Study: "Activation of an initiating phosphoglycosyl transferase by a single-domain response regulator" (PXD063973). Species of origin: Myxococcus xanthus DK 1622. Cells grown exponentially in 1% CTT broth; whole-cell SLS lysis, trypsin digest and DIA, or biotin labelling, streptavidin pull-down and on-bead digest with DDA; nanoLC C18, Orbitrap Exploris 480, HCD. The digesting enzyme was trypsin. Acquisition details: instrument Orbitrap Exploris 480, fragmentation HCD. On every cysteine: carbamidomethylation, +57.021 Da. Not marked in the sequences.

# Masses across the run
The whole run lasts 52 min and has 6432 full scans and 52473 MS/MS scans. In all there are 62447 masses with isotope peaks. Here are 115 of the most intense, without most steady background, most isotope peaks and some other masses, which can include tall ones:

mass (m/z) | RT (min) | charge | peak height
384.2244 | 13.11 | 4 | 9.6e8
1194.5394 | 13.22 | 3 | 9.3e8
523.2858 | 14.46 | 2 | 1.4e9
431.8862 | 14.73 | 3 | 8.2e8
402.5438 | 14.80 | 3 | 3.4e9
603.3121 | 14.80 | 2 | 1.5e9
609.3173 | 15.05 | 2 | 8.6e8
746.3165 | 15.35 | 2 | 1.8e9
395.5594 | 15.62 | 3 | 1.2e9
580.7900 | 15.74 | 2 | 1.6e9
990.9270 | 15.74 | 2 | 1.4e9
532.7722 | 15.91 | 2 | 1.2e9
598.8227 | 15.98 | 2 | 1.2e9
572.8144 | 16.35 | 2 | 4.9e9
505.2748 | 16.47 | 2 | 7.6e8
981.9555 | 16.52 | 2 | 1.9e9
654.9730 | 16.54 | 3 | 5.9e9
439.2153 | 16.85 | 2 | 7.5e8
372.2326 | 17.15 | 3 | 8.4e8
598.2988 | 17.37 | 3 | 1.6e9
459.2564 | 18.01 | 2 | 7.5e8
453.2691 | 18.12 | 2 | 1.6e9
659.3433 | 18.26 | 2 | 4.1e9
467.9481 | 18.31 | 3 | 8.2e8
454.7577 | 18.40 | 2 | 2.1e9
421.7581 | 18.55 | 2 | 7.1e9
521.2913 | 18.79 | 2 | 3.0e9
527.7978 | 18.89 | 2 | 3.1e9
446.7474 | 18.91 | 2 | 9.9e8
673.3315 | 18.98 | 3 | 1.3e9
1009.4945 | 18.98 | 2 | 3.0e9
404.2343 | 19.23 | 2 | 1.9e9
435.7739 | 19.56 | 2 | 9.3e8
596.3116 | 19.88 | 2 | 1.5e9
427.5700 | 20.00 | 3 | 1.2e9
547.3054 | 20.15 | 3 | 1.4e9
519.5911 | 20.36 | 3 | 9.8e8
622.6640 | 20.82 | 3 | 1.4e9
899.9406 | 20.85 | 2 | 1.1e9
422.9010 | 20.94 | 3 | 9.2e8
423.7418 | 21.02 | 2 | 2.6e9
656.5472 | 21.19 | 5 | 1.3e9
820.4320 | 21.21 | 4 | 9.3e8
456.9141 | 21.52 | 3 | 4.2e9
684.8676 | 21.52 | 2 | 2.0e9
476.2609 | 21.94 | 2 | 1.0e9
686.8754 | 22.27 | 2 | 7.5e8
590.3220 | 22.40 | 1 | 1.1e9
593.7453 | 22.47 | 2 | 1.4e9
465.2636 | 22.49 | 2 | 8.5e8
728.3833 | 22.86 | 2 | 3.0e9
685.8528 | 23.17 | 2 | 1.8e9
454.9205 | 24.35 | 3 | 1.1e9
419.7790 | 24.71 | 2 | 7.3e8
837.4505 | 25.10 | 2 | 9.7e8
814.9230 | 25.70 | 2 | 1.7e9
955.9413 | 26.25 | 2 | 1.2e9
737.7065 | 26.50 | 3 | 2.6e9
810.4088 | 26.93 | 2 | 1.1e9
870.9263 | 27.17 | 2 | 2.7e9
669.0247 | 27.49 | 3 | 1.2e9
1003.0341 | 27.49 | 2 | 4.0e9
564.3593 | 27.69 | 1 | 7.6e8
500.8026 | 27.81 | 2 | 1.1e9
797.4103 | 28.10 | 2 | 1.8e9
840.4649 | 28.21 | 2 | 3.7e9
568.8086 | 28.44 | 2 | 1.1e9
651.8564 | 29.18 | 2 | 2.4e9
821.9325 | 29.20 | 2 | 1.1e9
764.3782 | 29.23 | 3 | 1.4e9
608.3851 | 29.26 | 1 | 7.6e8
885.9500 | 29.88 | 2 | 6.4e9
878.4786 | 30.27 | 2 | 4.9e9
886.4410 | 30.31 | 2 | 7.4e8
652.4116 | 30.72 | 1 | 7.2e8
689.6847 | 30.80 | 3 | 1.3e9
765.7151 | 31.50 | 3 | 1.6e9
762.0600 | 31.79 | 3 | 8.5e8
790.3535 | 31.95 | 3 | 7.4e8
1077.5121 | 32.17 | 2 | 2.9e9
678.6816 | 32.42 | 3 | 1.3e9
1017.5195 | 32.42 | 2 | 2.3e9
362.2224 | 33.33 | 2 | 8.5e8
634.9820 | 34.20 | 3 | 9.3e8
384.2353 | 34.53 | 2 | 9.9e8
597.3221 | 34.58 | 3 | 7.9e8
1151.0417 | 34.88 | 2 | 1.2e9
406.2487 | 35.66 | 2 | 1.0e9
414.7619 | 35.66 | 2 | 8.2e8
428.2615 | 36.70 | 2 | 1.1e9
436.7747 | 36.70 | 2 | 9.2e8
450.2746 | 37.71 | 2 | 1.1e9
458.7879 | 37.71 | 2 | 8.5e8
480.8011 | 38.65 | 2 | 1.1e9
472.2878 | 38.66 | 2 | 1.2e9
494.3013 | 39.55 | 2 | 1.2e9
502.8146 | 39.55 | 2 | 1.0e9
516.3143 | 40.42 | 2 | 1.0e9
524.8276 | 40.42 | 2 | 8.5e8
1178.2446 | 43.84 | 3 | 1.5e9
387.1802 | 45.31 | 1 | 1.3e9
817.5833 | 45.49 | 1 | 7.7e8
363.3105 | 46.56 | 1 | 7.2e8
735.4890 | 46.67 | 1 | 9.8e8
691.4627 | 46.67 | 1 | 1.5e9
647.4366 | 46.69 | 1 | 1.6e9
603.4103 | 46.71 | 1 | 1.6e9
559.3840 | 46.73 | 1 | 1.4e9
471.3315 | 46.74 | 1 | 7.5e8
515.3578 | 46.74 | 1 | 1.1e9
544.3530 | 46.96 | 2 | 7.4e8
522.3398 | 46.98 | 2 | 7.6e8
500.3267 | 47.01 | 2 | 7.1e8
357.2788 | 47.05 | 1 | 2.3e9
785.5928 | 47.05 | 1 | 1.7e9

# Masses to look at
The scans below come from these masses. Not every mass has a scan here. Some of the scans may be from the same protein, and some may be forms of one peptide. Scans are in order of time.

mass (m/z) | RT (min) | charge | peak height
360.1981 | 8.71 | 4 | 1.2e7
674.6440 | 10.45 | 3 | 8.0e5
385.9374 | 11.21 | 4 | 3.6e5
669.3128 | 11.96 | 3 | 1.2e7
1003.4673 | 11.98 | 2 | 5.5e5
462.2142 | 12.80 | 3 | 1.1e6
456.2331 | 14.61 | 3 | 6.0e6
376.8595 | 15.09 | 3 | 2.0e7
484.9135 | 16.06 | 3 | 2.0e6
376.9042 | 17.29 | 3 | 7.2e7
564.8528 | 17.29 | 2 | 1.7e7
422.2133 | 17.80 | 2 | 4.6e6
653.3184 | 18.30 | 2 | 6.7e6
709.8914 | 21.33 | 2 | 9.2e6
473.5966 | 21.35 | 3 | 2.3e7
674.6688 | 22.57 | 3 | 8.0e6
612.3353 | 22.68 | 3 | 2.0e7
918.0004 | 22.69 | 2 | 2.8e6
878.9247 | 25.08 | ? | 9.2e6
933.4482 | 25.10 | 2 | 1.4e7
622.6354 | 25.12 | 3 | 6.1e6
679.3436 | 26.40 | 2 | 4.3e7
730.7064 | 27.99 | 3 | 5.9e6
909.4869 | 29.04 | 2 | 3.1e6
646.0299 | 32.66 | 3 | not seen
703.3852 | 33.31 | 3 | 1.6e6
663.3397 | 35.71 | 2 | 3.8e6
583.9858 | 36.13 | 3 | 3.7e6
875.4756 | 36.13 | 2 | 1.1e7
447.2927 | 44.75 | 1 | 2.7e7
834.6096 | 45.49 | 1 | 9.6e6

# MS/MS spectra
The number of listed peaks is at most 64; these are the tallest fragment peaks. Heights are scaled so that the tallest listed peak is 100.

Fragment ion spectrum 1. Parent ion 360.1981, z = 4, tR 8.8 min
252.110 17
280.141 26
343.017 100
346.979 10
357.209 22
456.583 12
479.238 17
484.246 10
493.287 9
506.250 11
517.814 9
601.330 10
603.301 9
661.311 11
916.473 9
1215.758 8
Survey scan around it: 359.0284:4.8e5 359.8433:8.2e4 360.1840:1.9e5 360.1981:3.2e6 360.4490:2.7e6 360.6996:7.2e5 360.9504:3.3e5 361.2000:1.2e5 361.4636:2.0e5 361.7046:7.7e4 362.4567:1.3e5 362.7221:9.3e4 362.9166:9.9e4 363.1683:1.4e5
Match: none found

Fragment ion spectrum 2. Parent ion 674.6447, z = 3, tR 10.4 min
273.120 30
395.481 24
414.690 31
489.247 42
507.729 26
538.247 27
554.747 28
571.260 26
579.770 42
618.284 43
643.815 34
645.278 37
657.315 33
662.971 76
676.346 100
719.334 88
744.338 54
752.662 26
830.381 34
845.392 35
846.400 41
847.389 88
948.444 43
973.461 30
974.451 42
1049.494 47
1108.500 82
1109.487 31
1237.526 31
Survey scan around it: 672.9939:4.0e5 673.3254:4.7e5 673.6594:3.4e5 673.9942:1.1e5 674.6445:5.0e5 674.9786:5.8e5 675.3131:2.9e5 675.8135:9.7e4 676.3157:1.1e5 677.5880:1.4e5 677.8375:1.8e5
Match: M(+15.99)DRPEVTQTTQTEQEGR
Confidence in the match: 0.99
From: Sigma-54 dependent transcriptional regulator, Fis family (MXAN_4899, Q1D2R7)
Ion assignments: y4 = 489.247, y5 = 618.284, y6 = 719.334, y7 = 847.389, y8 = 948.444, y9 = 1049.494, b5 = 645.278, b6 = 744.338, b7 = 845.392, b8 = 973.461, y7-NH3 = 830.381, b7-NH3²⁺ = 414.690, b10-NH3²⁺ = 579.770

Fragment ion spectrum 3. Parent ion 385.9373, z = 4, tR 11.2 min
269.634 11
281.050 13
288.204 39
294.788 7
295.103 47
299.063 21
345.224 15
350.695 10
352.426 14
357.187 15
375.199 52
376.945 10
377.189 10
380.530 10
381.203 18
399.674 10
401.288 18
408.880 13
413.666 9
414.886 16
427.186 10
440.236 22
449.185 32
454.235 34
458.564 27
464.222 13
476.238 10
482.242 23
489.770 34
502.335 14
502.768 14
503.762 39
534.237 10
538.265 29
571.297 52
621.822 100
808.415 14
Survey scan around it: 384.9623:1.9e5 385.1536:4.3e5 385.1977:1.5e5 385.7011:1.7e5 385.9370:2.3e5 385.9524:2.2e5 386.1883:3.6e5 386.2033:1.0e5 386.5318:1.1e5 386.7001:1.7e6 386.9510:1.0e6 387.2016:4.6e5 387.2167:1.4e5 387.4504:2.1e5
Match: RCDEAGHAVAEAVR
Confidence in the match: 0.45
Alternatives: another sequence or form (0.55)
From: Acetyltransferase, GNAT family (MXAN_3661, Q1D675), if the peptide is right
Ion assignments: y3 = 345.224, b7²⁺ = 413.666, b8²⁺ = 449.185, b10²⁺ = 534.237

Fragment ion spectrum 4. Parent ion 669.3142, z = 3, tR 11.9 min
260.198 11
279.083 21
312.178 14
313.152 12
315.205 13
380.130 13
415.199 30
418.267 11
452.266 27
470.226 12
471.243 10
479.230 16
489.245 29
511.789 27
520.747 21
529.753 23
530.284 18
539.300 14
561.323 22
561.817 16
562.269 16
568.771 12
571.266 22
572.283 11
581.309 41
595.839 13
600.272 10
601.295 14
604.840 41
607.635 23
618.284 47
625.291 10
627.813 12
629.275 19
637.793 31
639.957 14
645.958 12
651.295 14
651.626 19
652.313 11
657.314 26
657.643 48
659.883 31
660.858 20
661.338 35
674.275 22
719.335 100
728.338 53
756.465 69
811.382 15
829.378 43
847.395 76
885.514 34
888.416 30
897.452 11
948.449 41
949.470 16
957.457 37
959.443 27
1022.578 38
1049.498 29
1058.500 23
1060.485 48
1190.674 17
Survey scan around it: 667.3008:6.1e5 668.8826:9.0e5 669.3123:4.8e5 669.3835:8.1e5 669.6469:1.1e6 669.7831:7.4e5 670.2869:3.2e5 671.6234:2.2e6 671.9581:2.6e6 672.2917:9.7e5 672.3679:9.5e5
Compared with scan 2, the neutral mass is about 15.99 Da lighter. Shared peaks include that scan's y4, y5, y6, y7, y8 and y9. Moved by the same mass: that scan's b5 to 629.275, b6 to 728.338, b8 to 957.457.
Match: MDRPEVTQTTQTEQEGR
Confidence in the match: 0.99
From: Sigma-54 dependent transcriptional regulator, Fis family (MXAN_4899, Q1D2R7)
Ion assignments: y4 = 489.245, y5 = 618.284, y6 = 719.335, y7 = 847.395, y8 = 948.449, y9 = 1049.498, b5 = 629.275, b6 = 728.338, b7²⁺ = 415.199, b8 = 957.457, b8²⁺ = 479.230, b9 = 1058.500, b9²⁺ = 529.753, y5-H2O = 600.272, b7-H2O = 811.382, b8-H2O²⁺ = 470.226, b9-H2O²⁺ = 520.747
Likely interfering peptide: KSVHEPLQTGIK/2 at m/z 668.88, with y2 = 260.198, b3 = 315.205, y4 = 418.267, b4 = 452.266, b5 = 581.309, y7 = 756.465, y8 = 885.514

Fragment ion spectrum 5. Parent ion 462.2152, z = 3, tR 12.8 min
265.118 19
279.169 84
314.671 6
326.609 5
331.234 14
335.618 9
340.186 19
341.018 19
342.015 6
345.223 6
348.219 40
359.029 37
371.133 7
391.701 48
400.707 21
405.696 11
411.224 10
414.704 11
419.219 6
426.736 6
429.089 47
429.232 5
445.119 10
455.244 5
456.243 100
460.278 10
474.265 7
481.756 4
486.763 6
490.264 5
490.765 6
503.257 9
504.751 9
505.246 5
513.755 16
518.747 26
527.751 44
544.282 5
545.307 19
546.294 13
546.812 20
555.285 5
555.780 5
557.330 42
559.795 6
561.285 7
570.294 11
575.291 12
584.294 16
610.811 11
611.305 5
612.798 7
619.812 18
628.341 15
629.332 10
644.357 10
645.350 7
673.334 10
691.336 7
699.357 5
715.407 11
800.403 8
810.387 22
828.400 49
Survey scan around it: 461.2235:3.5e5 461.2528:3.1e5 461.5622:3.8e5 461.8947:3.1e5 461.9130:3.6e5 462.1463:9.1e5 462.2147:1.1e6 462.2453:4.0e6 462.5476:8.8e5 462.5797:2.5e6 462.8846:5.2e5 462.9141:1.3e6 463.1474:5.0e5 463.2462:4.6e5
Match: CDEAGHAVAEAVR
Confidence in the match: 0.90
From: Acetyltransferase, GNAT family (MXAN_3661, Q1D675)
Ion assignments: y3 = 345.223, y4 = 474.265, y5 = 545.307, y7 = 715.407, y8²⁺ = 426.736, y9²⁺ = 455.244, y10²⁺ = 490.765, y11²⁺ = 555.285, y12²⁺ = 612.798, b6²⁺ = 335.618, b7²⁺ = 371.133, y10-H2O²⁺ = 481.756, b6-H2O²⁺ = 326.609

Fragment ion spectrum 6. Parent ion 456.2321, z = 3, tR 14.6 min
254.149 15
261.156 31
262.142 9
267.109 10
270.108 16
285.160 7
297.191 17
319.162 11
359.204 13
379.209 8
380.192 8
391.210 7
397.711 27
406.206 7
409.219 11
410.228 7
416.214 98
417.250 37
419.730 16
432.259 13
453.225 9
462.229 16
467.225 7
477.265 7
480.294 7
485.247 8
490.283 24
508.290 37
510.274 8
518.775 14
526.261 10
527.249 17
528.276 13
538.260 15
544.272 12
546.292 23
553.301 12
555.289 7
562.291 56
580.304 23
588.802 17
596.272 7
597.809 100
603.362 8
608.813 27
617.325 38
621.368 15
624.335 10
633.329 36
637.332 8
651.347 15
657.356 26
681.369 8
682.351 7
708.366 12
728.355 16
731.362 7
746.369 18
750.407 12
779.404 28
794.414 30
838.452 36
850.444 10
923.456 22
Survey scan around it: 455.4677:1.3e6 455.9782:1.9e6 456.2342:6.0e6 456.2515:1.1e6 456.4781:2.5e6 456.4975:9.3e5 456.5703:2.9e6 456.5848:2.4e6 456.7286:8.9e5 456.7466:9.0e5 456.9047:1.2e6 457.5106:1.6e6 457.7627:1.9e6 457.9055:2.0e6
Match: TAASLEHLQPGDK
Confidence in the match: 0.90
From: Heat shock protein 70 family protein (MXAN_5323, Q1D1K0)
Ion assignments: y2 = 262.142, y3 = 319.162, y4 = 416.214, y5 = 544.272, y6 = 657.356, y7 = 794.414, y7²⁺ = 397.711, y8 = 923.456, y8²⁺ = 462.229, y9²⁺ = 518.775, y10²⁺ = 562.291, y11²⁺ = 597.809, y12²⁺ = 633.329, y5-H2O = 526.261, y5-NH3 = 527.249, y8-H2O²⁺ = 453.225, y11-H2O²⁺ = 588.802, internal-EH = 267.109, internal-PGD = 270.108, internal-HLQ = 379.209, internal-LEH = 380.192, internal-SLEH = 467.225

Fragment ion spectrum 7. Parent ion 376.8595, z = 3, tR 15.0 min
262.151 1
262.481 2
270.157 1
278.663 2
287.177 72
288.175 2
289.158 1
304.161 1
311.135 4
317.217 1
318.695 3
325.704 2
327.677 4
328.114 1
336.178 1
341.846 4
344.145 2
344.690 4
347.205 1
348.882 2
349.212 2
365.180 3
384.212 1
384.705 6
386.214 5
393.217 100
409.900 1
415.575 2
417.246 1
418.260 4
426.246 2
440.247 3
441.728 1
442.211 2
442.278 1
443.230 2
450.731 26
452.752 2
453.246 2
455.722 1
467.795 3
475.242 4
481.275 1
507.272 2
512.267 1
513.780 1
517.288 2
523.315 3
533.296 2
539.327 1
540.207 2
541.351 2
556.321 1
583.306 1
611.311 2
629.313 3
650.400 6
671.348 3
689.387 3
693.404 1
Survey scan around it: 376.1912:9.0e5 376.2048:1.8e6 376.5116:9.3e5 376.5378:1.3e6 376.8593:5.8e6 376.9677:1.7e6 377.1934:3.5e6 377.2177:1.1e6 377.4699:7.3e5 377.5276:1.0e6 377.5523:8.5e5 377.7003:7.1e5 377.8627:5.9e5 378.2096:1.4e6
Match: DLDPDLRER
Confidence in the match: 0.99
From: Heat shock protein 70 family protein (MXAN_5323, Q1D1K0)
Ion assignments: y2 = 304.161, y4²⁺ = 287.177, y5²⁺ = 344.690, y6²⁺ = 393.217, y6³⁺ = 262.481, y7²⁺ = 450.731, y8²⁺ = 507.272, b3 = 344.145, y4-NH3 = 556.321, y4-NH3²⁺ = 278.663, y5-NH3 = 671.348, y5-NH3²⁺ = 336.178, y6-H2O²⁺ = 384.212, y6-NH3²⁺ = 384.705, y7-H2O²⁺ = 441.728, internal-DPD = 328.114, internal-PDLRE = 611.311

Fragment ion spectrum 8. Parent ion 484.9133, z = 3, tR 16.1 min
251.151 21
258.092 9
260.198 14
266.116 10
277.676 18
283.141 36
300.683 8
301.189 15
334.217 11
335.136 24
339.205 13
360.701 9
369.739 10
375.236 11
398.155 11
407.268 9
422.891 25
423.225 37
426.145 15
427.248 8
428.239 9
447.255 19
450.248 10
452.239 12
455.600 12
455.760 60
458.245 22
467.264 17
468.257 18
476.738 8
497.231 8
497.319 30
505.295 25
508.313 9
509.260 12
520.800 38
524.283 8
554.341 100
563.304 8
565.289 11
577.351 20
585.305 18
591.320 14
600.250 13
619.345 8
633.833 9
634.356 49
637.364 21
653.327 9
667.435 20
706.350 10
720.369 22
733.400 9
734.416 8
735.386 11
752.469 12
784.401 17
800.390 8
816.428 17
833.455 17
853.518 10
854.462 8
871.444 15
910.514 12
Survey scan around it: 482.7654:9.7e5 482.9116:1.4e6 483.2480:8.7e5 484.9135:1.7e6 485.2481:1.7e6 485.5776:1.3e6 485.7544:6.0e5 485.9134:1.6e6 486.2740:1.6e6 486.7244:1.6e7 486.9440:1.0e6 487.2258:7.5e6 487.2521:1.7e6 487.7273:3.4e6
Match: EGPCVGDALGPRPK
Confidence in the match: 0.99
From: Sporulation initiation inhibitor protein (MXAN_3920, Q1D5H3)
Ion assignments: y4 = 497.319, y5 = 554.341, y5²⁺ = 277.676, y6 = 667.435, y6²⁺ = 334.217, y7²⁺ = 369.739, y8²⁺ = 427.248, y9 = 910.514, y9²⁺ = 455.760, y10²⁺ = 505.295, y11²⁺ = 585.305, y12²⁺ = 633.833, y12³⁺ = 422.891, b6 = 600.250, b3-H2O = 266.116, b4-H2O = 426.145, internal-ALGP = 339.205, y12³⁺+i = 423.225

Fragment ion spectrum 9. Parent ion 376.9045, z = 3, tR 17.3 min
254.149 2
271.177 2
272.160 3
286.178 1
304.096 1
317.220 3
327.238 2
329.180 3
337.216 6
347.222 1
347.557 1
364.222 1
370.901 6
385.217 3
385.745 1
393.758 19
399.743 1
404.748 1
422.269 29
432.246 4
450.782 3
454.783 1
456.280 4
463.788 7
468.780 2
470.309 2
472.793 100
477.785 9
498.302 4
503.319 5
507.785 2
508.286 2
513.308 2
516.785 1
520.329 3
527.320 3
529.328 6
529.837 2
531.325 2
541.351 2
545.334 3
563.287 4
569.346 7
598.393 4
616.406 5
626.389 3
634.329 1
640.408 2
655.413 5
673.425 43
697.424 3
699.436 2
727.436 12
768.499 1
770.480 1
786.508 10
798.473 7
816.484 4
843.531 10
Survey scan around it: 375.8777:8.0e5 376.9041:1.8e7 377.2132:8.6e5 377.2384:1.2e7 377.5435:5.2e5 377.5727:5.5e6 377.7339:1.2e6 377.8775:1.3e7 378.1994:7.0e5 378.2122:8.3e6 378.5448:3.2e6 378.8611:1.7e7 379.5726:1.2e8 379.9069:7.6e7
Match: LAKETAAILAK
Confidence in the match: 0.95
From: histidine kinase (MXAN_0230, Q1DFR1)
Ion assignments: y8 = 816.484, y9²⁺ = 472.793, b5²⁺ = 272.160, b8 = 798.473, b8²⁺ = 399.743, b9²⁺ = 456.280, y9-H2O²⁺ = 463.788, a8 = 770.480, parent-H2O³⁺ = 370.901, internal-AKE = 329.180
Likely interfering peptide: VRELAMDGIK/3 at m/z 377.88, with y3 = 317.220, b3 = 385.217, y4 = 432.246, b4 = 498.302, y5 = 563.287

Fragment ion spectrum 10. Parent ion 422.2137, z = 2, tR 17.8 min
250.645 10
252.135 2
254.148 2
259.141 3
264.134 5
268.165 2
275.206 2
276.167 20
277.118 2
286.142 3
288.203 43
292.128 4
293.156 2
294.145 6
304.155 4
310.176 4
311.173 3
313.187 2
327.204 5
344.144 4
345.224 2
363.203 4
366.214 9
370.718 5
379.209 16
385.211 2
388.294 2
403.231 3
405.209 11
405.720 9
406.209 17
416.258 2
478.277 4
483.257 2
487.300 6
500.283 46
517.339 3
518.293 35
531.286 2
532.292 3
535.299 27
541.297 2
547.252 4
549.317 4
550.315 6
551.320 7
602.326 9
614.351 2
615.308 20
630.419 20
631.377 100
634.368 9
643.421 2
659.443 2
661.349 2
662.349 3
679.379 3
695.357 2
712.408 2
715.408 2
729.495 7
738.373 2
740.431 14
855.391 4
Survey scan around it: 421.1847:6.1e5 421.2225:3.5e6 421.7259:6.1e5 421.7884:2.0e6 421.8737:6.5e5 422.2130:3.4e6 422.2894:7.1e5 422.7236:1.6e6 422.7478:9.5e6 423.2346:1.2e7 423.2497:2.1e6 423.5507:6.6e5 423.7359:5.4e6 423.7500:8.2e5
Match: DLDPDLR
Confidence in the match: 0.95
From: Heat shock protein 70 family protein (MXAN_5323, Q1D1K0)
Ion assignments: y2 = 288.203, y3 = 403.231, y4 = 500.283, y4²⁺ = 250.645, y5 = 615.308, b3 = 344.144, y4-NH3 = 483.257

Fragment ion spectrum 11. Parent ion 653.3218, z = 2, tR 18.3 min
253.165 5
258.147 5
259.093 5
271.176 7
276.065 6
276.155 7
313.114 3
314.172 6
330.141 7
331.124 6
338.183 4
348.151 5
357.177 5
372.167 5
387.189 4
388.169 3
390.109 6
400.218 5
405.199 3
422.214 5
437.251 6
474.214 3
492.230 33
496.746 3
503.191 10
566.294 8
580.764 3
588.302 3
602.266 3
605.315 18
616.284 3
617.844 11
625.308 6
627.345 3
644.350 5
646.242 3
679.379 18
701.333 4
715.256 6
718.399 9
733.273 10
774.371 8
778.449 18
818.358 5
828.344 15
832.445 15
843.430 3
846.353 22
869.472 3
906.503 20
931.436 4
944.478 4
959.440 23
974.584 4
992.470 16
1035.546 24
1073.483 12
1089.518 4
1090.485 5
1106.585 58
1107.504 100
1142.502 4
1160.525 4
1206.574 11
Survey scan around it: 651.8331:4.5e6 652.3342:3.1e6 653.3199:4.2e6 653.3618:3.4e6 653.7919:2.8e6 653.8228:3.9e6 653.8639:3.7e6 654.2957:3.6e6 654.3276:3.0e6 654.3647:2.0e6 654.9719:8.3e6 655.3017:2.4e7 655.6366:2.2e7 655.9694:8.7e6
Match: VVDCNLISEEK
Confidence in the match: 0.99
From: Sigma-54 dependent transcriptional regulator, Fis family (MXAN_4899, Q1D2R7)
Ion assignments: y2 = 276.155, y3 = 405.199, y4 = 492.230, y5 = 605.315, y6 = 718.399, y7 = 832.445, y8 = 992.470, y8²⁺ = 496.746, y9 = 1107.504, y10 = 1206.574, b3 = 314.172, b6 = 701.333, y2-H2O = 258.147, y3-H2O = 387.189, y3-NH3 = 388.169, y4-H2O = 474.214, y9-NH3 = 1090.485, b10-NH3 = 1142.502, internal-DCN = 390.109, internal-DCNL = 503.191
Likely interfering peptide: AKAEQVLEVYR/2 at m/z 653.36, with b3 = 271.176, y2 = 338.183, b4 = 400.218, y3 = 437.251, y4 = 566.294, b6 = 627.345, y5 = 679.379, y6 = 778.449, b8 = 869.472, y7 = 906.503, y8 = 1035.546, y9 = 1106.585

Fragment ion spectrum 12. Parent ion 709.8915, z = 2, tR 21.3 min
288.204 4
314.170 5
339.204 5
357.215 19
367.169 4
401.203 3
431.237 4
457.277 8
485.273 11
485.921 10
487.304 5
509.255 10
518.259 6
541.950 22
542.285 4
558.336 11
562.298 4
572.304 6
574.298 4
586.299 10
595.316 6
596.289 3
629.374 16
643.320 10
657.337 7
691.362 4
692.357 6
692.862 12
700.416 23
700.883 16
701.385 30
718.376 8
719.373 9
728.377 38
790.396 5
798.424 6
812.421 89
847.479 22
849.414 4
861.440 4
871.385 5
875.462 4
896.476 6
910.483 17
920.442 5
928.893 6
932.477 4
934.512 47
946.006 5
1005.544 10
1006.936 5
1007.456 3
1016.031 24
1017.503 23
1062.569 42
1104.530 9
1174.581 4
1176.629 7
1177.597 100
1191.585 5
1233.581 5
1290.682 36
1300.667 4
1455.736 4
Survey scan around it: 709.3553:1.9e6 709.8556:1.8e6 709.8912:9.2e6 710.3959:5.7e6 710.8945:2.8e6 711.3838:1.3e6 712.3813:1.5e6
Match: KIDGASFAAAQLAR
Confidence in the match: 0.99
From: Heat shock protein 70 family protein (MXAN_5323, Q1D1K0)
Ion assignments: y4 = 487.304, y5 = 558.336, y6 = 629.374, y7 = 700.416, y8 = 847.479, y9 = 934.512, y10 = 1005.544, y11 = 1062.569, y12 = 1177.597, y13 = 1290.682, b3 = 357.215, b5 = 485.273, b6 = 572.304, b7 = 719.373, b9 = 861.440, b10 = 932.477, b3-H2O = 339.204, a5 = 457.277, parent-H2O²⁺ = 700.883, parent-NH3²⁺ = 701.385

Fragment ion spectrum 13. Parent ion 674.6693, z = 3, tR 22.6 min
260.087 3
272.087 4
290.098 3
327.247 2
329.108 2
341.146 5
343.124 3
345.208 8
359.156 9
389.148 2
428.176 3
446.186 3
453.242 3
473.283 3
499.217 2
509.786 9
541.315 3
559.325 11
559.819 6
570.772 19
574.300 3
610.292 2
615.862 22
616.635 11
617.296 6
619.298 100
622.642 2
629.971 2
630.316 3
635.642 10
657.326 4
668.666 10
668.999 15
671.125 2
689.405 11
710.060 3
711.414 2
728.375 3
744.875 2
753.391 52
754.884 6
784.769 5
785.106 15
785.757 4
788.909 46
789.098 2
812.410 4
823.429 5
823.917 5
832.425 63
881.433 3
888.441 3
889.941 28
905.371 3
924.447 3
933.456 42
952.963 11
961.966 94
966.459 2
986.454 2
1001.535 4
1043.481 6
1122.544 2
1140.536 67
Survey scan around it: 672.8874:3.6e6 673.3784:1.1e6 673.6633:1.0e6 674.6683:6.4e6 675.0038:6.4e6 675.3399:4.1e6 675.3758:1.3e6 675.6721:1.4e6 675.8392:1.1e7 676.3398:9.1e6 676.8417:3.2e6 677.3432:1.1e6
Match: VGSDSACDLVLTDATVSRR
Confidence in the match: 0.99
From: Sigma-54 dependent transcriptional regulator, Fis family (MXAN_4899, Q1D2R7)
Ion assignments: y6 = 689.405, y6²⁺ = 345.208, y8²⁺ = 453.242, y9²⁺ = 509.786, y10²⁺ = 559.325, y11²⁺ = 615.862, y13²⁺ = 753.391, y14²⁺ = 788.909, y15²⁺ = 832.425, y16²⁺ = 889.941, y17²⁺ = 933.456, y17³⁺ = 622.642, y18²⁺ = 961.966, b4 = 359.156, b5 = 446.186, b9 = 905.371, b18²⁺ = 924.447, y9-NH3 = 1001.535, y13-NH3²⁺ = 744.875, y15-NH3²⁺ = 823.917, y16-NH3²⁺ = 881.433, y18-H2O²⁺ = 952.963, b4-H2O = 341.146, b5-H2O = 428.176, b6-H2O = 499.217, parent-H2O³⁺ = 668.666, parent-NH3³⁺ = 668.999, internal-GSD = 260.087, internal-SDS-H2O = 272.087, internal-SDS = 290.098, internal-CDL = 389.148

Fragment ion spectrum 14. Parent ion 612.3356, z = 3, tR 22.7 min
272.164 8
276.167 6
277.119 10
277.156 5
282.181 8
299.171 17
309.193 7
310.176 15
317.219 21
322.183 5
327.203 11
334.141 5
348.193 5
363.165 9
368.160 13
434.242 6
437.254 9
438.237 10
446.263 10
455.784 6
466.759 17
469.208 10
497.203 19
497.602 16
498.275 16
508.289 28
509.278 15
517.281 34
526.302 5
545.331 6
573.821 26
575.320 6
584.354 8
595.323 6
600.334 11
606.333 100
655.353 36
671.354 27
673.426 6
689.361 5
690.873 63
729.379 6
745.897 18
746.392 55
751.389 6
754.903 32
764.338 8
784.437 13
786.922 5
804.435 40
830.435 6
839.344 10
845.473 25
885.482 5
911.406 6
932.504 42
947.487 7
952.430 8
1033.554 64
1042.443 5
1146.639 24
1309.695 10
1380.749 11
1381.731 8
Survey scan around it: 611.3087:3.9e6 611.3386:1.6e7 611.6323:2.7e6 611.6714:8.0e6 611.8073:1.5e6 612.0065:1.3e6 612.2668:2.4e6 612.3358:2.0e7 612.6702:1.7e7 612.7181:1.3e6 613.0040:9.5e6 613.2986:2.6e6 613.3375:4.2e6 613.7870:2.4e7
Match: QVVQAYLTSGDKVELGK
Confidence in the match: 0.99
From: Sigma-54 dependent transcriptional regulator, Fis family (MXAN_4899, Q1D2R7)
Ion assignments: y3 = 317.219, y4 = 446.263, y5 = 545.331, y6 = 673.426, y8 = 845.473, y9 = 932.504, y9²⁺ = 466.759, y10 = 1033.554, y10²⁺ = 517.281, y11 = 1146.639, y11²⁺ = 573.821, y12 = 1309.695, y12²⁺ = 655.353, y13 = 1380.749, y13²⁺ = 690.873, y14²⁺ = 754.903, y15²⁺ = 804.435, b3 = 327.203, b5 = 526.302, b6 = 689.361, y14-H2O²⁺ = 745.897, y14-NH3²⁺ = 746.392, b3-H2O = 309.193, b3-NH3 = 310.176, b4-H2O = 437.254, b4-NH3 = 438.237, b5-H2O = 508.289, b5-NH3 = 509.278, b6-H2O = 671.354, b7-H2O = 784.437, b8-H2O = 885.482, b14-NH3²⁺ = 751.389, parent-H2O³⁺ = 606.333, internal-YL = 277.156, internal-VQA = 299.171, internal-AYL = 348.193, internal-QAY = 363.165

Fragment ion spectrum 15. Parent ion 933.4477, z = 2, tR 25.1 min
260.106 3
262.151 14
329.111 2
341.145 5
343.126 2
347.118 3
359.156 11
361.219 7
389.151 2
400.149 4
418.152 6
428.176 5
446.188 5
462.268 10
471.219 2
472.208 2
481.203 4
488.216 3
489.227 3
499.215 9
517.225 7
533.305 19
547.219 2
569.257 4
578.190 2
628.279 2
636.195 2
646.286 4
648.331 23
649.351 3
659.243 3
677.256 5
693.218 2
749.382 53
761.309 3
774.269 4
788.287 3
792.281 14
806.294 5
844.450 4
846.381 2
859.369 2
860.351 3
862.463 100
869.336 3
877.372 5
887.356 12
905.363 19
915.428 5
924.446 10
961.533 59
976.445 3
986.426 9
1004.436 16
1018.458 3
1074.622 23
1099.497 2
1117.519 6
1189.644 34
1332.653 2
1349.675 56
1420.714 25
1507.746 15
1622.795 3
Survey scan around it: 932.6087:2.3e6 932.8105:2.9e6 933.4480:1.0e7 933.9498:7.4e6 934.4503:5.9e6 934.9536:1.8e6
Relative to scan 13, the neutral mass is about 156.11 Da lighter. The peaks in common include that scan's b4, b5 and b9. Shifted by that mass: scan 13's y6 to 533.305 (y5 here).
Match: VGSDSACDLVLTDATVSR
Confidence in the match: 0.99
From: Sigma-54 dependent transcriptional regulator, Fis family (MXAN_4899, Q1D2R7)
Ion assignments: y2 = 262.151, y3 = 361.219, y4 = 462.268, y5 = 533.305, y6 = 648.331, y7 = 749.382, y8 = 862.463, y9 = 961.533, y10 = 1074.622, y11 = 1189.644, y12 = 1349.675, y13 = 1420.714, y14 = 1507.746, b4 = 359.156, b5 = 446.188, b6 = 517.225, b7 = 677.256, b8 = 792.281, b9 = 905.363, b10 = 1004.436, b11 = 1117.519, y8-H2O = 844.450, y12-NH3 = 1332.653, b4-H2O = 341.145, b5-H2O = 428.176, b6-H2O = 499.215, b7-H2O = 659.243, b8-H2O = 774.269, b9-H2O = 887.356, b10-H2O = 986.426, a6 = 489.227, a9 = 877.372, a10 = 976.445, parent-H2O²⁺ = 924.446, internal-GSDS = 347.118, internal-CDL = 389.151, internal-CDLV = 488.216

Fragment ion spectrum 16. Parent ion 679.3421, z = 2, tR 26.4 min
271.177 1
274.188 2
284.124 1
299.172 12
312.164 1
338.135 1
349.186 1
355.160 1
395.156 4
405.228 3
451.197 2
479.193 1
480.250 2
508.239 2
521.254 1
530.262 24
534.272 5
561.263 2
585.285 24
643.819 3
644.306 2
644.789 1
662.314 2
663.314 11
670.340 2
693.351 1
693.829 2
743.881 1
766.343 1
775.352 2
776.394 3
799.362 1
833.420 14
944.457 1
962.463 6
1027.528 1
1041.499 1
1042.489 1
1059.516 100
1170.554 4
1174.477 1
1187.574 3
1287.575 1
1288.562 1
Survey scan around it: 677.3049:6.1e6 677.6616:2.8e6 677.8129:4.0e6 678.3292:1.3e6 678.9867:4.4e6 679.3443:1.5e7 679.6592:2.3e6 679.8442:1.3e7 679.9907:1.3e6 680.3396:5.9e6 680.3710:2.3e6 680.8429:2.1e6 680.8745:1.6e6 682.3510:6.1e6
Match: GIQPEGLEEMVR
Confidence in the match: 0.99
From: Heat shock protein 70 family protein (MXAN_5323, Q1D1K0)
Ion assignments: y2 = 274.188, y3 = 405.228, y4 = 534.272, y5 = 663.314, y6 = 776.394, y7 = 833.420, y8 = 962.463, y9 = 1059.516, y9²⁺ = 530.262, y10 = 1187.574, b3 = 299.172, y8-H2O = 944.457, y9-H2O = 1041.499, y9-NH3 = 1042.489, y9-H2O²⁺ = 521.254, y10-NH3 = 1170.554, y10-H2O²⁺ = 585.285, b5-NH3 = 508.239, a3 = 271.177, parent-H2O²⁺ = 670.340, internal-PEG = 284.124, internal-QPE = 355.160
Likely interfering peptide: VGDTLYVIDEMHTPDSSR/3 at m/z 678.99, with y3 = 349.186, y5 = 561.263, y6 = 662.314, y10 = 1174.477

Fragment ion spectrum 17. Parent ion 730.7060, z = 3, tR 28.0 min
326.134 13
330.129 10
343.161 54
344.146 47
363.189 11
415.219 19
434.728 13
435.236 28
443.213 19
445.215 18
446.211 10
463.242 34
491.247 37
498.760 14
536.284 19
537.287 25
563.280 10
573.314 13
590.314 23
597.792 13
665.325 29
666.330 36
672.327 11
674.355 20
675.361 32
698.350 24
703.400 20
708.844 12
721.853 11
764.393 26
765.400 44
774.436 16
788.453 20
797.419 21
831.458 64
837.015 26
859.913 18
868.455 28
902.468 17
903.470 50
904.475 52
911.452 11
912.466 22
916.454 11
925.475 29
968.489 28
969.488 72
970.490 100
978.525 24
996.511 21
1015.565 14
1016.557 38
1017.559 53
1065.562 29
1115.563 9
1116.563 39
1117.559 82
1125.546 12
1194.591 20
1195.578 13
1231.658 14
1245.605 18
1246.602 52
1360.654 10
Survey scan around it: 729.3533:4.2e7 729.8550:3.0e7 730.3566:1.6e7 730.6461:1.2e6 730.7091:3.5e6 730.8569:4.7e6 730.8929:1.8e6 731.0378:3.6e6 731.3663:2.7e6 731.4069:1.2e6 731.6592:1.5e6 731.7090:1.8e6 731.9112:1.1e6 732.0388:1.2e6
Match: RPTEVDVAGAESFGALVGASEK
Confidence in the match: 0.99
From: Sigma-54 dependent transcriptional regulator, Fis family (MXAN_4899, Q1D2R7)
Ion assignments: y3 = 363.189, y5 = 491.247, y6 = 590.314, y7 = 703.400, y8 = 774.436, y9 = 831.458, y10 = 978.525, y11 = 1065.562, y12 = 1194.591, b6 = 698.350, b7 = 797.419, b8 = 868.455, b8²⁺ = 434.728, b9 = 925.475, b9²⁺ = 463.242, b10 = 996.511, b10²⁺ = 498.760, b11 = 1125.546, b11²⁺ = 563.280, b14²⁺ = 708.844, internal-EVD-H2O = 326.134, internal-DVAG = 343.161, internal-EVD = 344.146, internal-EVDV = 443.213

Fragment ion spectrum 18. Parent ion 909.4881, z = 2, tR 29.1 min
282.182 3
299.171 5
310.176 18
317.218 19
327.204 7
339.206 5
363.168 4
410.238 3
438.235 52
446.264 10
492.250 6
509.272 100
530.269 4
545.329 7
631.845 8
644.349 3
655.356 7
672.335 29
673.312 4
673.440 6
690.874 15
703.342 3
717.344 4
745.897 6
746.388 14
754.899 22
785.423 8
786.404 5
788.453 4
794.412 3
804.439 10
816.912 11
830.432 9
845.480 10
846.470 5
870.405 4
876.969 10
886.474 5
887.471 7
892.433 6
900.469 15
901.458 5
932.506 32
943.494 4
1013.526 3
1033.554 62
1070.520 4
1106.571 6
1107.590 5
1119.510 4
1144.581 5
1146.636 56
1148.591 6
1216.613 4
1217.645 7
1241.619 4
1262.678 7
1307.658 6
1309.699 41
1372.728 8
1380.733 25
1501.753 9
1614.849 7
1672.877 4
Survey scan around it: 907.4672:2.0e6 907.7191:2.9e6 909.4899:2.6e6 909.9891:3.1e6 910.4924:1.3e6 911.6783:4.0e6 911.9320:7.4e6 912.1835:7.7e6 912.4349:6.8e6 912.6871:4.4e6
Relative to scan 14, this peptide measures about 17.02 Da lighter. The peaks in common include that scan's y10, y11, y12, y12²⁺, y13, y13²⁺, y14²⁺ and y15²⁺. Moved by the same mass: that scan's b3 to 310.176, b5 to 509.272, b6 to 672.335.
Match: (-17.03)-QVVQAYLTSGDKVELGK
Confidence in the match: 0.99
From: Sigma-54 dependent transcriptional regulator, Fis family (MXAN_4899, Q1D2R7)
Ion assignments: y3 = 317.218, y4 = 446.264, y5 = 545.329, y7 = 788.453, y8 = 845.480, y9 = 932.506, y10 = 1033.554, y11 = 1146.636, y12 = 1309.699, y12²⁺ = 655.356, y13 = 1380.733, y13²⁺ = 690.874, y14²⁺ = 754.899, y15²⁺ = 804.439, b3 = 310.176, b4 = 438.235, b5 = 509.272, b6 = 672.335, b7 = 785.423, b8 = 886.474, b13 = 1372.728, b14 = 1501.753, b15 = 1614.849, y14-H2O²⁺ = 745.897, y14-NH3²⁺ = 746.388, b5-NH3 = 492.250, a3 = 282.182, a4 = 410.238, internal-VQA = 299.171, internal-VVQ = 327.204, internal-QAY = 363.168

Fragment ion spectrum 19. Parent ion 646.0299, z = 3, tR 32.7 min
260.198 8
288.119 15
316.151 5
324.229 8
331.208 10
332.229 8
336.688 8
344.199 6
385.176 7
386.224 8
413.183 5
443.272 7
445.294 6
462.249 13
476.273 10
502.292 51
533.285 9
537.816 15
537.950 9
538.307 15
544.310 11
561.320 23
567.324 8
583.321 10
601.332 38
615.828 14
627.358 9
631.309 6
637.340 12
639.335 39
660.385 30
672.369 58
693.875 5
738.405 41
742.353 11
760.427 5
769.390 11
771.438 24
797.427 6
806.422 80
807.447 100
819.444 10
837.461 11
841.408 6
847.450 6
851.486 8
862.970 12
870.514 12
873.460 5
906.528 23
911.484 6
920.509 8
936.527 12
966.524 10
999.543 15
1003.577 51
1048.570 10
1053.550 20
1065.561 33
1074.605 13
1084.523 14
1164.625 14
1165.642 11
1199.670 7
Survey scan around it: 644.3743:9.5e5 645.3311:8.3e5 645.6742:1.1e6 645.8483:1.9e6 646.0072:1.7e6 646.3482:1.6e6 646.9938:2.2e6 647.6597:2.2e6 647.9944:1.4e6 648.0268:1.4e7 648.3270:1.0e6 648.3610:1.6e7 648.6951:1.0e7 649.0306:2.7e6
Match: IPIPEWTVEVVAGPDKGK via the M+1 peak
Confidence in the match: 0.90
From: Sigma-54 dependent transcriptional regulator, Fis family (MXAN_4899, Q1D2R7)
Ion assignments: y3 = 332.229, y5 = 544.310, y6 = 601.332, y7 = 672.369, y7²⁺ = 336.688, y8 = 771.438, y8²⁺ = 386.224, y9 = 870.514, y10 = 999.543, y12 = 1199.670, y15²⁺ = 806.422, y15³⁺ = 537.950, y16²⁺ = 862.970, y17²⁺ = 911.484, b3 = 324.229, b7 = 837.461, b8 = 936.527, b9 = 1065.561, b10 = 1164.625, y6-H2O = 583.321, y15-H2O²⁺ = 797.427, b7-H2O = 819.444, internal-PEW = 413.183

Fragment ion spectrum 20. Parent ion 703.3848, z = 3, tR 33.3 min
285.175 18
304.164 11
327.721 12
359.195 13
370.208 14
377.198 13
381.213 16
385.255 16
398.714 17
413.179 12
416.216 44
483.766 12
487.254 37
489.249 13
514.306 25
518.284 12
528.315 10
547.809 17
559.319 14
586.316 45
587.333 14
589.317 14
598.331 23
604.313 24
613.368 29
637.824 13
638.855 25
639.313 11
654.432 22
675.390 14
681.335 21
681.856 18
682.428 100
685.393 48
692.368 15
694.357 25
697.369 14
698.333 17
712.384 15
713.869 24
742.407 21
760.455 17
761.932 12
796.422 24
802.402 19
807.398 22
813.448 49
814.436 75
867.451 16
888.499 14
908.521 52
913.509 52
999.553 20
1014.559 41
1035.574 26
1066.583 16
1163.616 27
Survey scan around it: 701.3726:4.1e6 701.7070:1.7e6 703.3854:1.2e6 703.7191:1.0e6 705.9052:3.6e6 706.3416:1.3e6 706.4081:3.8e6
Match: TTRIPIPEWTVEVVAGPDK
Confidence in the match: 0.99
From: Sigma-54 dependent transcriptional regulator, Fis family (MXAN_4899, Q1D2R7)
Ion assignments: y3 = 359.195, y4 = 416.216, y5 = 487.254, y6 = 586.316, y7 = 685.393, y8 = 814.436, y9 = 913.509, y10 = 1014.559, y13²⁺ = 713.869, b5²⁺ = 285.175, b6 = 682.428, b8 = 908.521, b9²⁺ = 547.809, b10²⁺ = 598.331, b12²⁺ = 712.384, b13²⁺ = 761.932, y8-H2O = 796.422, y8-H2O²⁺ = 398.714, b10-H2O²⁺ = 589.317, b11-H2O²⁺ = 638.855, a6 = 654.432

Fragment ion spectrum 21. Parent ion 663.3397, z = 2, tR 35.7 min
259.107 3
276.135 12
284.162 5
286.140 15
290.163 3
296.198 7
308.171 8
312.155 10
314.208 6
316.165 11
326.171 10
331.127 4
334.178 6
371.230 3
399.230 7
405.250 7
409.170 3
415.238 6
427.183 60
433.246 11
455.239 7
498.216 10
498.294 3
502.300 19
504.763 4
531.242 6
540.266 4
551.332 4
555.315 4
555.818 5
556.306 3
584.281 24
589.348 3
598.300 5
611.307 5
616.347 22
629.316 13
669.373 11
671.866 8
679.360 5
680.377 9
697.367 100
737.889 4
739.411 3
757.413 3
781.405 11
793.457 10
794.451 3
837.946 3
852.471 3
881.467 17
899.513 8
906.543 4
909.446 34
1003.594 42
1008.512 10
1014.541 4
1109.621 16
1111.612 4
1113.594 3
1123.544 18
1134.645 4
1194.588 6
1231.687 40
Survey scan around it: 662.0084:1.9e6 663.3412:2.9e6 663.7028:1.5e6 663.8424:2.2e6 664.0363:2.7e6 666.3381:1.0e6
Match: not identified
Several fragments fit a peptide of similar m/z: LLSLSNEPMPLLETFKR/3 at m/z 663.37, with b3 = 314.208, y4 = 551.332, y5 = 680.377, b7 = 757.413, y6 = 793.457, y7 = 906.543, y8 = 1003.594, y10 = 1231.687

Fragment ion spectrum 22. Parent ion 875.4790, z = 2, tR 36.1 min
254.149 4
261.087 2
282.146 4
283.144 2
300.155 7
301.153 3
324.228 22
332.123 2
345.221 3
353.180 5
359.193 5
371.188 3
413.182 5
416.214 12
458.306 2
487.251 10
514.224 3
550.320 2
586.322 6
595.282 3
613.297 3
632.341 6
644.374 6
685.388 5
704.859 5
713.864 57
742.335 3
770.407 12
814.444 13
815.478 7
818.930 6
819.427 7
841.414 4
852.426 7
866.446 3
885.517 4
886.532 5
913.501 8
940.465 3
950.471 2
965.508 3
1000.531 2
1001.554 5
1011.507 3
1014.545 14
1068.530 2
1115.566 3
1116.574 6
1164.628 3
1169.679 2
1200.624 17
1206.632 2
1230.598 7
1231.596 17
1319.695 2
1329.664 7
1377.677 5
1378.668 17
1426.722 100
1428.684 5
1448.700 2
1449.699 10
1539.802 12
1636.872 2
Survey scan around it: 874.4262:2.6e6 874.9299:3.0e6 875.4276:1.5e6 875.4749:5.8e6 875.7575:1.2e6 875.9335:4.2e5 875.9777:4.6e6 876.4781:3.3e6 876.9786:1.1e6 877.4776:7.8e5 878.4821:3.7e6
Compared with scan 20, this peptide measures about 358.19 Da lighter. Shared peaks include scan 20's y3, y4, y5, y6, y7, y9, y10 and y13²⁺. Moved by the same mass: scan 20's b8 to 550.320 (b5 here).
Match: IPIPEWTVEVVAGPDK
Confidence in the match: 0.99
From: Sigma-54 dependent transcriptional regulator, Fis family (MXAN_4899, Q1D2R7)
Ion assignments: y3 = 359.193, y4 = 416.214, y5 = 487.251, y6 = 586.322, y7 = 685.388, y9 = 913.501, y10 = 1014.545, y11 = 1200.624, y12 = 1329.664, y13 = 1426.722, y13²⁺ = 713.864, y14 = 1539.802, y14²⁺ = 770.407, y15 = 1636.872, y15²⁺ = 818.930, b3 = 324.228, b5 = 550.320, b10 = 1164.628, y13-H2O²⁺ = 704.859, internal-PEW = 413.182, internal-PEWTV = 613.297, internal-PEWTVE = 742.335, y15²⁺+i = 819.427
Likely interfering peptide: EGIAFDDDAGLGELLGR/2 at m/z 874.43, with b3 = 300.155, y4 = 458.306, y6 = 644.374, y9 = 885.517, y11 = 1115.566, y12 = 1230.598, y14 = 1448.700

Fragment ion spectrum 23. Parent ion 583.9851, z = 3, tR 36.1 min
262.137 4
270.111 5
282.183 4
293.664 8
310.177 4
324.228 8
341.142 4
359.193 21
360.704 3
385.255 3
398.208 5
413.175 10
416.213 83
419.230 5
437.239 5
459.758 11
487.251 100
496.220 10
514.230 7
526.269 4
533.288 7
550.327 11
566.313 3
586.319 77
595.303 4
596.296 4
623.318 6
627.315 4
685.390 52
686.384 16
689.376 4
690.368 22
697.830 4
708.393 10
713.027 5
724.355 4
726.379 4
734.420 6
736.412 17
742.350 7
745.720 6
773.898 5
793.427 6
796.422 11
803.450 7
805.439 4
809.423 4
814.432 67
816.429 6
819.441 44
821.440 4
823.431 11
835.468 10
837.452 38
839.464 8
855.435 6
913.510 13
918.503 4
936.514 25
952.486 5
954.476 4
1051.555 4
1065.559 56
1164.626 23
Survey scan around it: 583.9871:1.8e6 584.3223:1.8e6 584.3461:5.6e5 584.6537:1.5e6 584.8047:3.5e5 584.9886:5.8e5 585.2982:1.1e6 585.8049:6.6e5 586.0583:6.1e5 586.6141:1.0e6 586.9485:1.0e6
The same neutral mass as scan 22, in a different charge state and at about the same time. The peaks in common include scan 22's b5, b10, y3, y4, y5, y6, y7 and y9.
Match: IPIPEWTVEVVAGPDK
Confidence in the match: 0.99
From: Sigma-54 dependent transcriptional regulator, Fis family (MXAN_4899, Q1D2R7)
Ion assignments: y2 = 262.137, y3 = 359.193, y4 = 416.213, y5 = 487.251, y6 = 586.319, y6²⁺ = 293.664, y7 = 685.390, y8 = 814.432, y9 = 913.510, b3 = 324.228, b5 = 550.327, b6 = 736.412, b7 = 837.452, b8 = 936.514, b9 = 1065.559, b10 = 1164.626, y4-H2O = 398.208, y8-H2O = 796.422, b7-H2O = 819.441, b8-H2O = 918.503, internal-GPD = 270.111, internal-PIPE = 437.239, internal-PEWT = 514.230, internal-IPEW = 526.269, internal-PIPEW = 623.318

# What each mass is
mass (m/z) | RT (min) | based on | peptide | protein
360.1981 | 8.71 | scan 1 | no label | -
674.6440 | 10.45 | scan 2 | M(+15.99)DRPEVTQTTQTEQEGR | Sigma-54 dependent transcriptional regulator, Fis family (Q1D2R7)
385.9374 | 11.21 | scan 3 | RCDEAGHAVAEAVR (only a guess) | Acetyltransferase, GNAT family (Q1D675), if the peptide is right
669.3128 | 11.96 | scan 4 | MDRPEVTQTTQTEQEGR | Sigma-54 dependent transcriptional regulator, Fis family (Q1D2R7)
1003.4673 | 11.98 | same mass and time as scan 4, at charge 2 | MDRPEVTQTTQTEQEGR | Sigma-54 dependent transcriptional regulator, Fis family (Q1D2R7)
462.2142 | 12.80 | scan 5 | CDEAGHAVAEAVR | Acetyltransferase, GNAT family (Q1D675)
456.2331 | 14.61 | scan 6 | TAASLEHLQPGDK | Heat shock protein 70 family protein (Q1D1K0)
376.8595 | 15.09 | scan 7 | DLDPDLRER | Heat shock protein 70 family protein (Q1D1K0)
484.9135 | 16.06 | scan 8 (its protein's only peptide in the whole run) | EGPCVGDALGPRPK | Sporulation initiation inhibitor protein (Q1D5H3) (rests on one peptide)
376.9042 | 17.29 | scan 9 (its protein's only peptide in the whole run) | LAKETAAILAK | histidine kinase (Q1DFR1) (rests on one peptide)
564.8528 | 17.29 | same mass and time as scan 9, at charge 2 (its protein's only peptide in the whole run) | LAKETAAILAK | histidine kinase (Q1DFR1) (rests on one peptide)
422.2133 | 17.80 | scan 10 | DLDPDLR | Heat shock protein 70 family protein (Q1D1K0)
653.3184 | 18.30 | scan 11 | VVDCNLISEEK | Sigma-54 dependent transcriptional regulator, Fis family (Q1D2R7)
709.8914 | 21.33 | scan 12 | KIDGASFAAAQLAR | Heat shock protein 70 family protein (Q1D1K0)
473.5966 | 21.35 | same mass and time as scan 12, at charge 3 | KIDGASFAAAQLAR | Heat shock protein 70 family protein (Q1D1K0)
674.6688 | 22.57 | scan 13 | VGSDSACDLVLTDATVSRR | Sigma-54 dependent transcriptional regulator, Fis family (Q1D2R7)
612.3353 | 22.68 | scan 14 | QVVQAYLTSGDKVELGK | Sigma-54 dependent transcriptional regulator, Fis family (Q1D2R7)
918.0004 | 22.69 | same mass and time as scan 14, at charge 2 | QVVQAYLTSGDKVELGK | Sigma-54 dependent transcriptional regulator, Fis family (Q1D2R7)
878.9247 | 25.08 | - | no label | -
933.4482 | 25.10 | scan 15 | VGSDSACDLVLTDATVSR | Sigma-54 dependent transcriptional regulator, Fis family (Q1D2R7)
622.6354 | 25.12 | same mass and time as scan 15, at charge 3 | VGSDSACDLVLTDATVSR | Sigma-54 dependent transcriptional regulator, Fis family (Q1D2R7)
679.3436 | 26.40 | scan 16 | GIQPEGLEEMVR | Heat shock protein 70 family protein (Q1D1K0)
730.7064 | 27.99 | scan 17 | RPTEVDVAGAESFGALVGASEK | Sigma-54 dependent transcriptional regulator, Fis family (Q1D2R7)
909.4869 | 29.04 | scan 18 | (-17.03)-QVVQAYLTSGDKVELGK | Sigma-54 dependent transcriptional regulator, Fis family (Q1D2R7)
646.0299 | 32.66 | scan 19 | IPIPEWTVEVVAGPDKGK via the M+1 peak | Sigma-54 dependent transcriptional regulator, Fis family (Q1D2R7)
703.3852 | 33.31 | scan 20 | TTRIPIPEWTVEVVAGPDK | Sigma-54 dependent transcriptional regulator, Fis family (Q1D2R7)
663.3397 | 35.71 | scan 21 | no label | -
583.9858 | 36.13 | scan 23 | IPIPEWTVEVVAGPDK | Sigma-54 dependent transcriptional regulator, Fis family (Q1D2R7)
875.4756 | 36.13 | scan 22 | IPIPEWTVEVVAGPDK | Sigma-54 dependent transcriptional regulator, Fis family (Q1D2R7)
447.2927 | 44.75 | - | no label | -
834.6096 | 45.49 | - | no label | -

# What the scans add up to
- Scans 2, 4, 11, 13, 14, 15, 17, 18, 19, 20, 22 and 23: 9 peptides of Sigma-54 dependent transcriptional regulator, Fis family (MXAN_4899, Q1D2R7). These scans cover residues 1-38, 49-67, 95-111, 121-142 and 190-200 of its 459 residues.
- Scans 6, 7, 10, 12 and 16: 5 peptides of Heat shock protein 70 family protein (MXAN_5323, Q1D1K0). These scans cover residues 767-791, 852-865 and 873-881 of its 925 residues.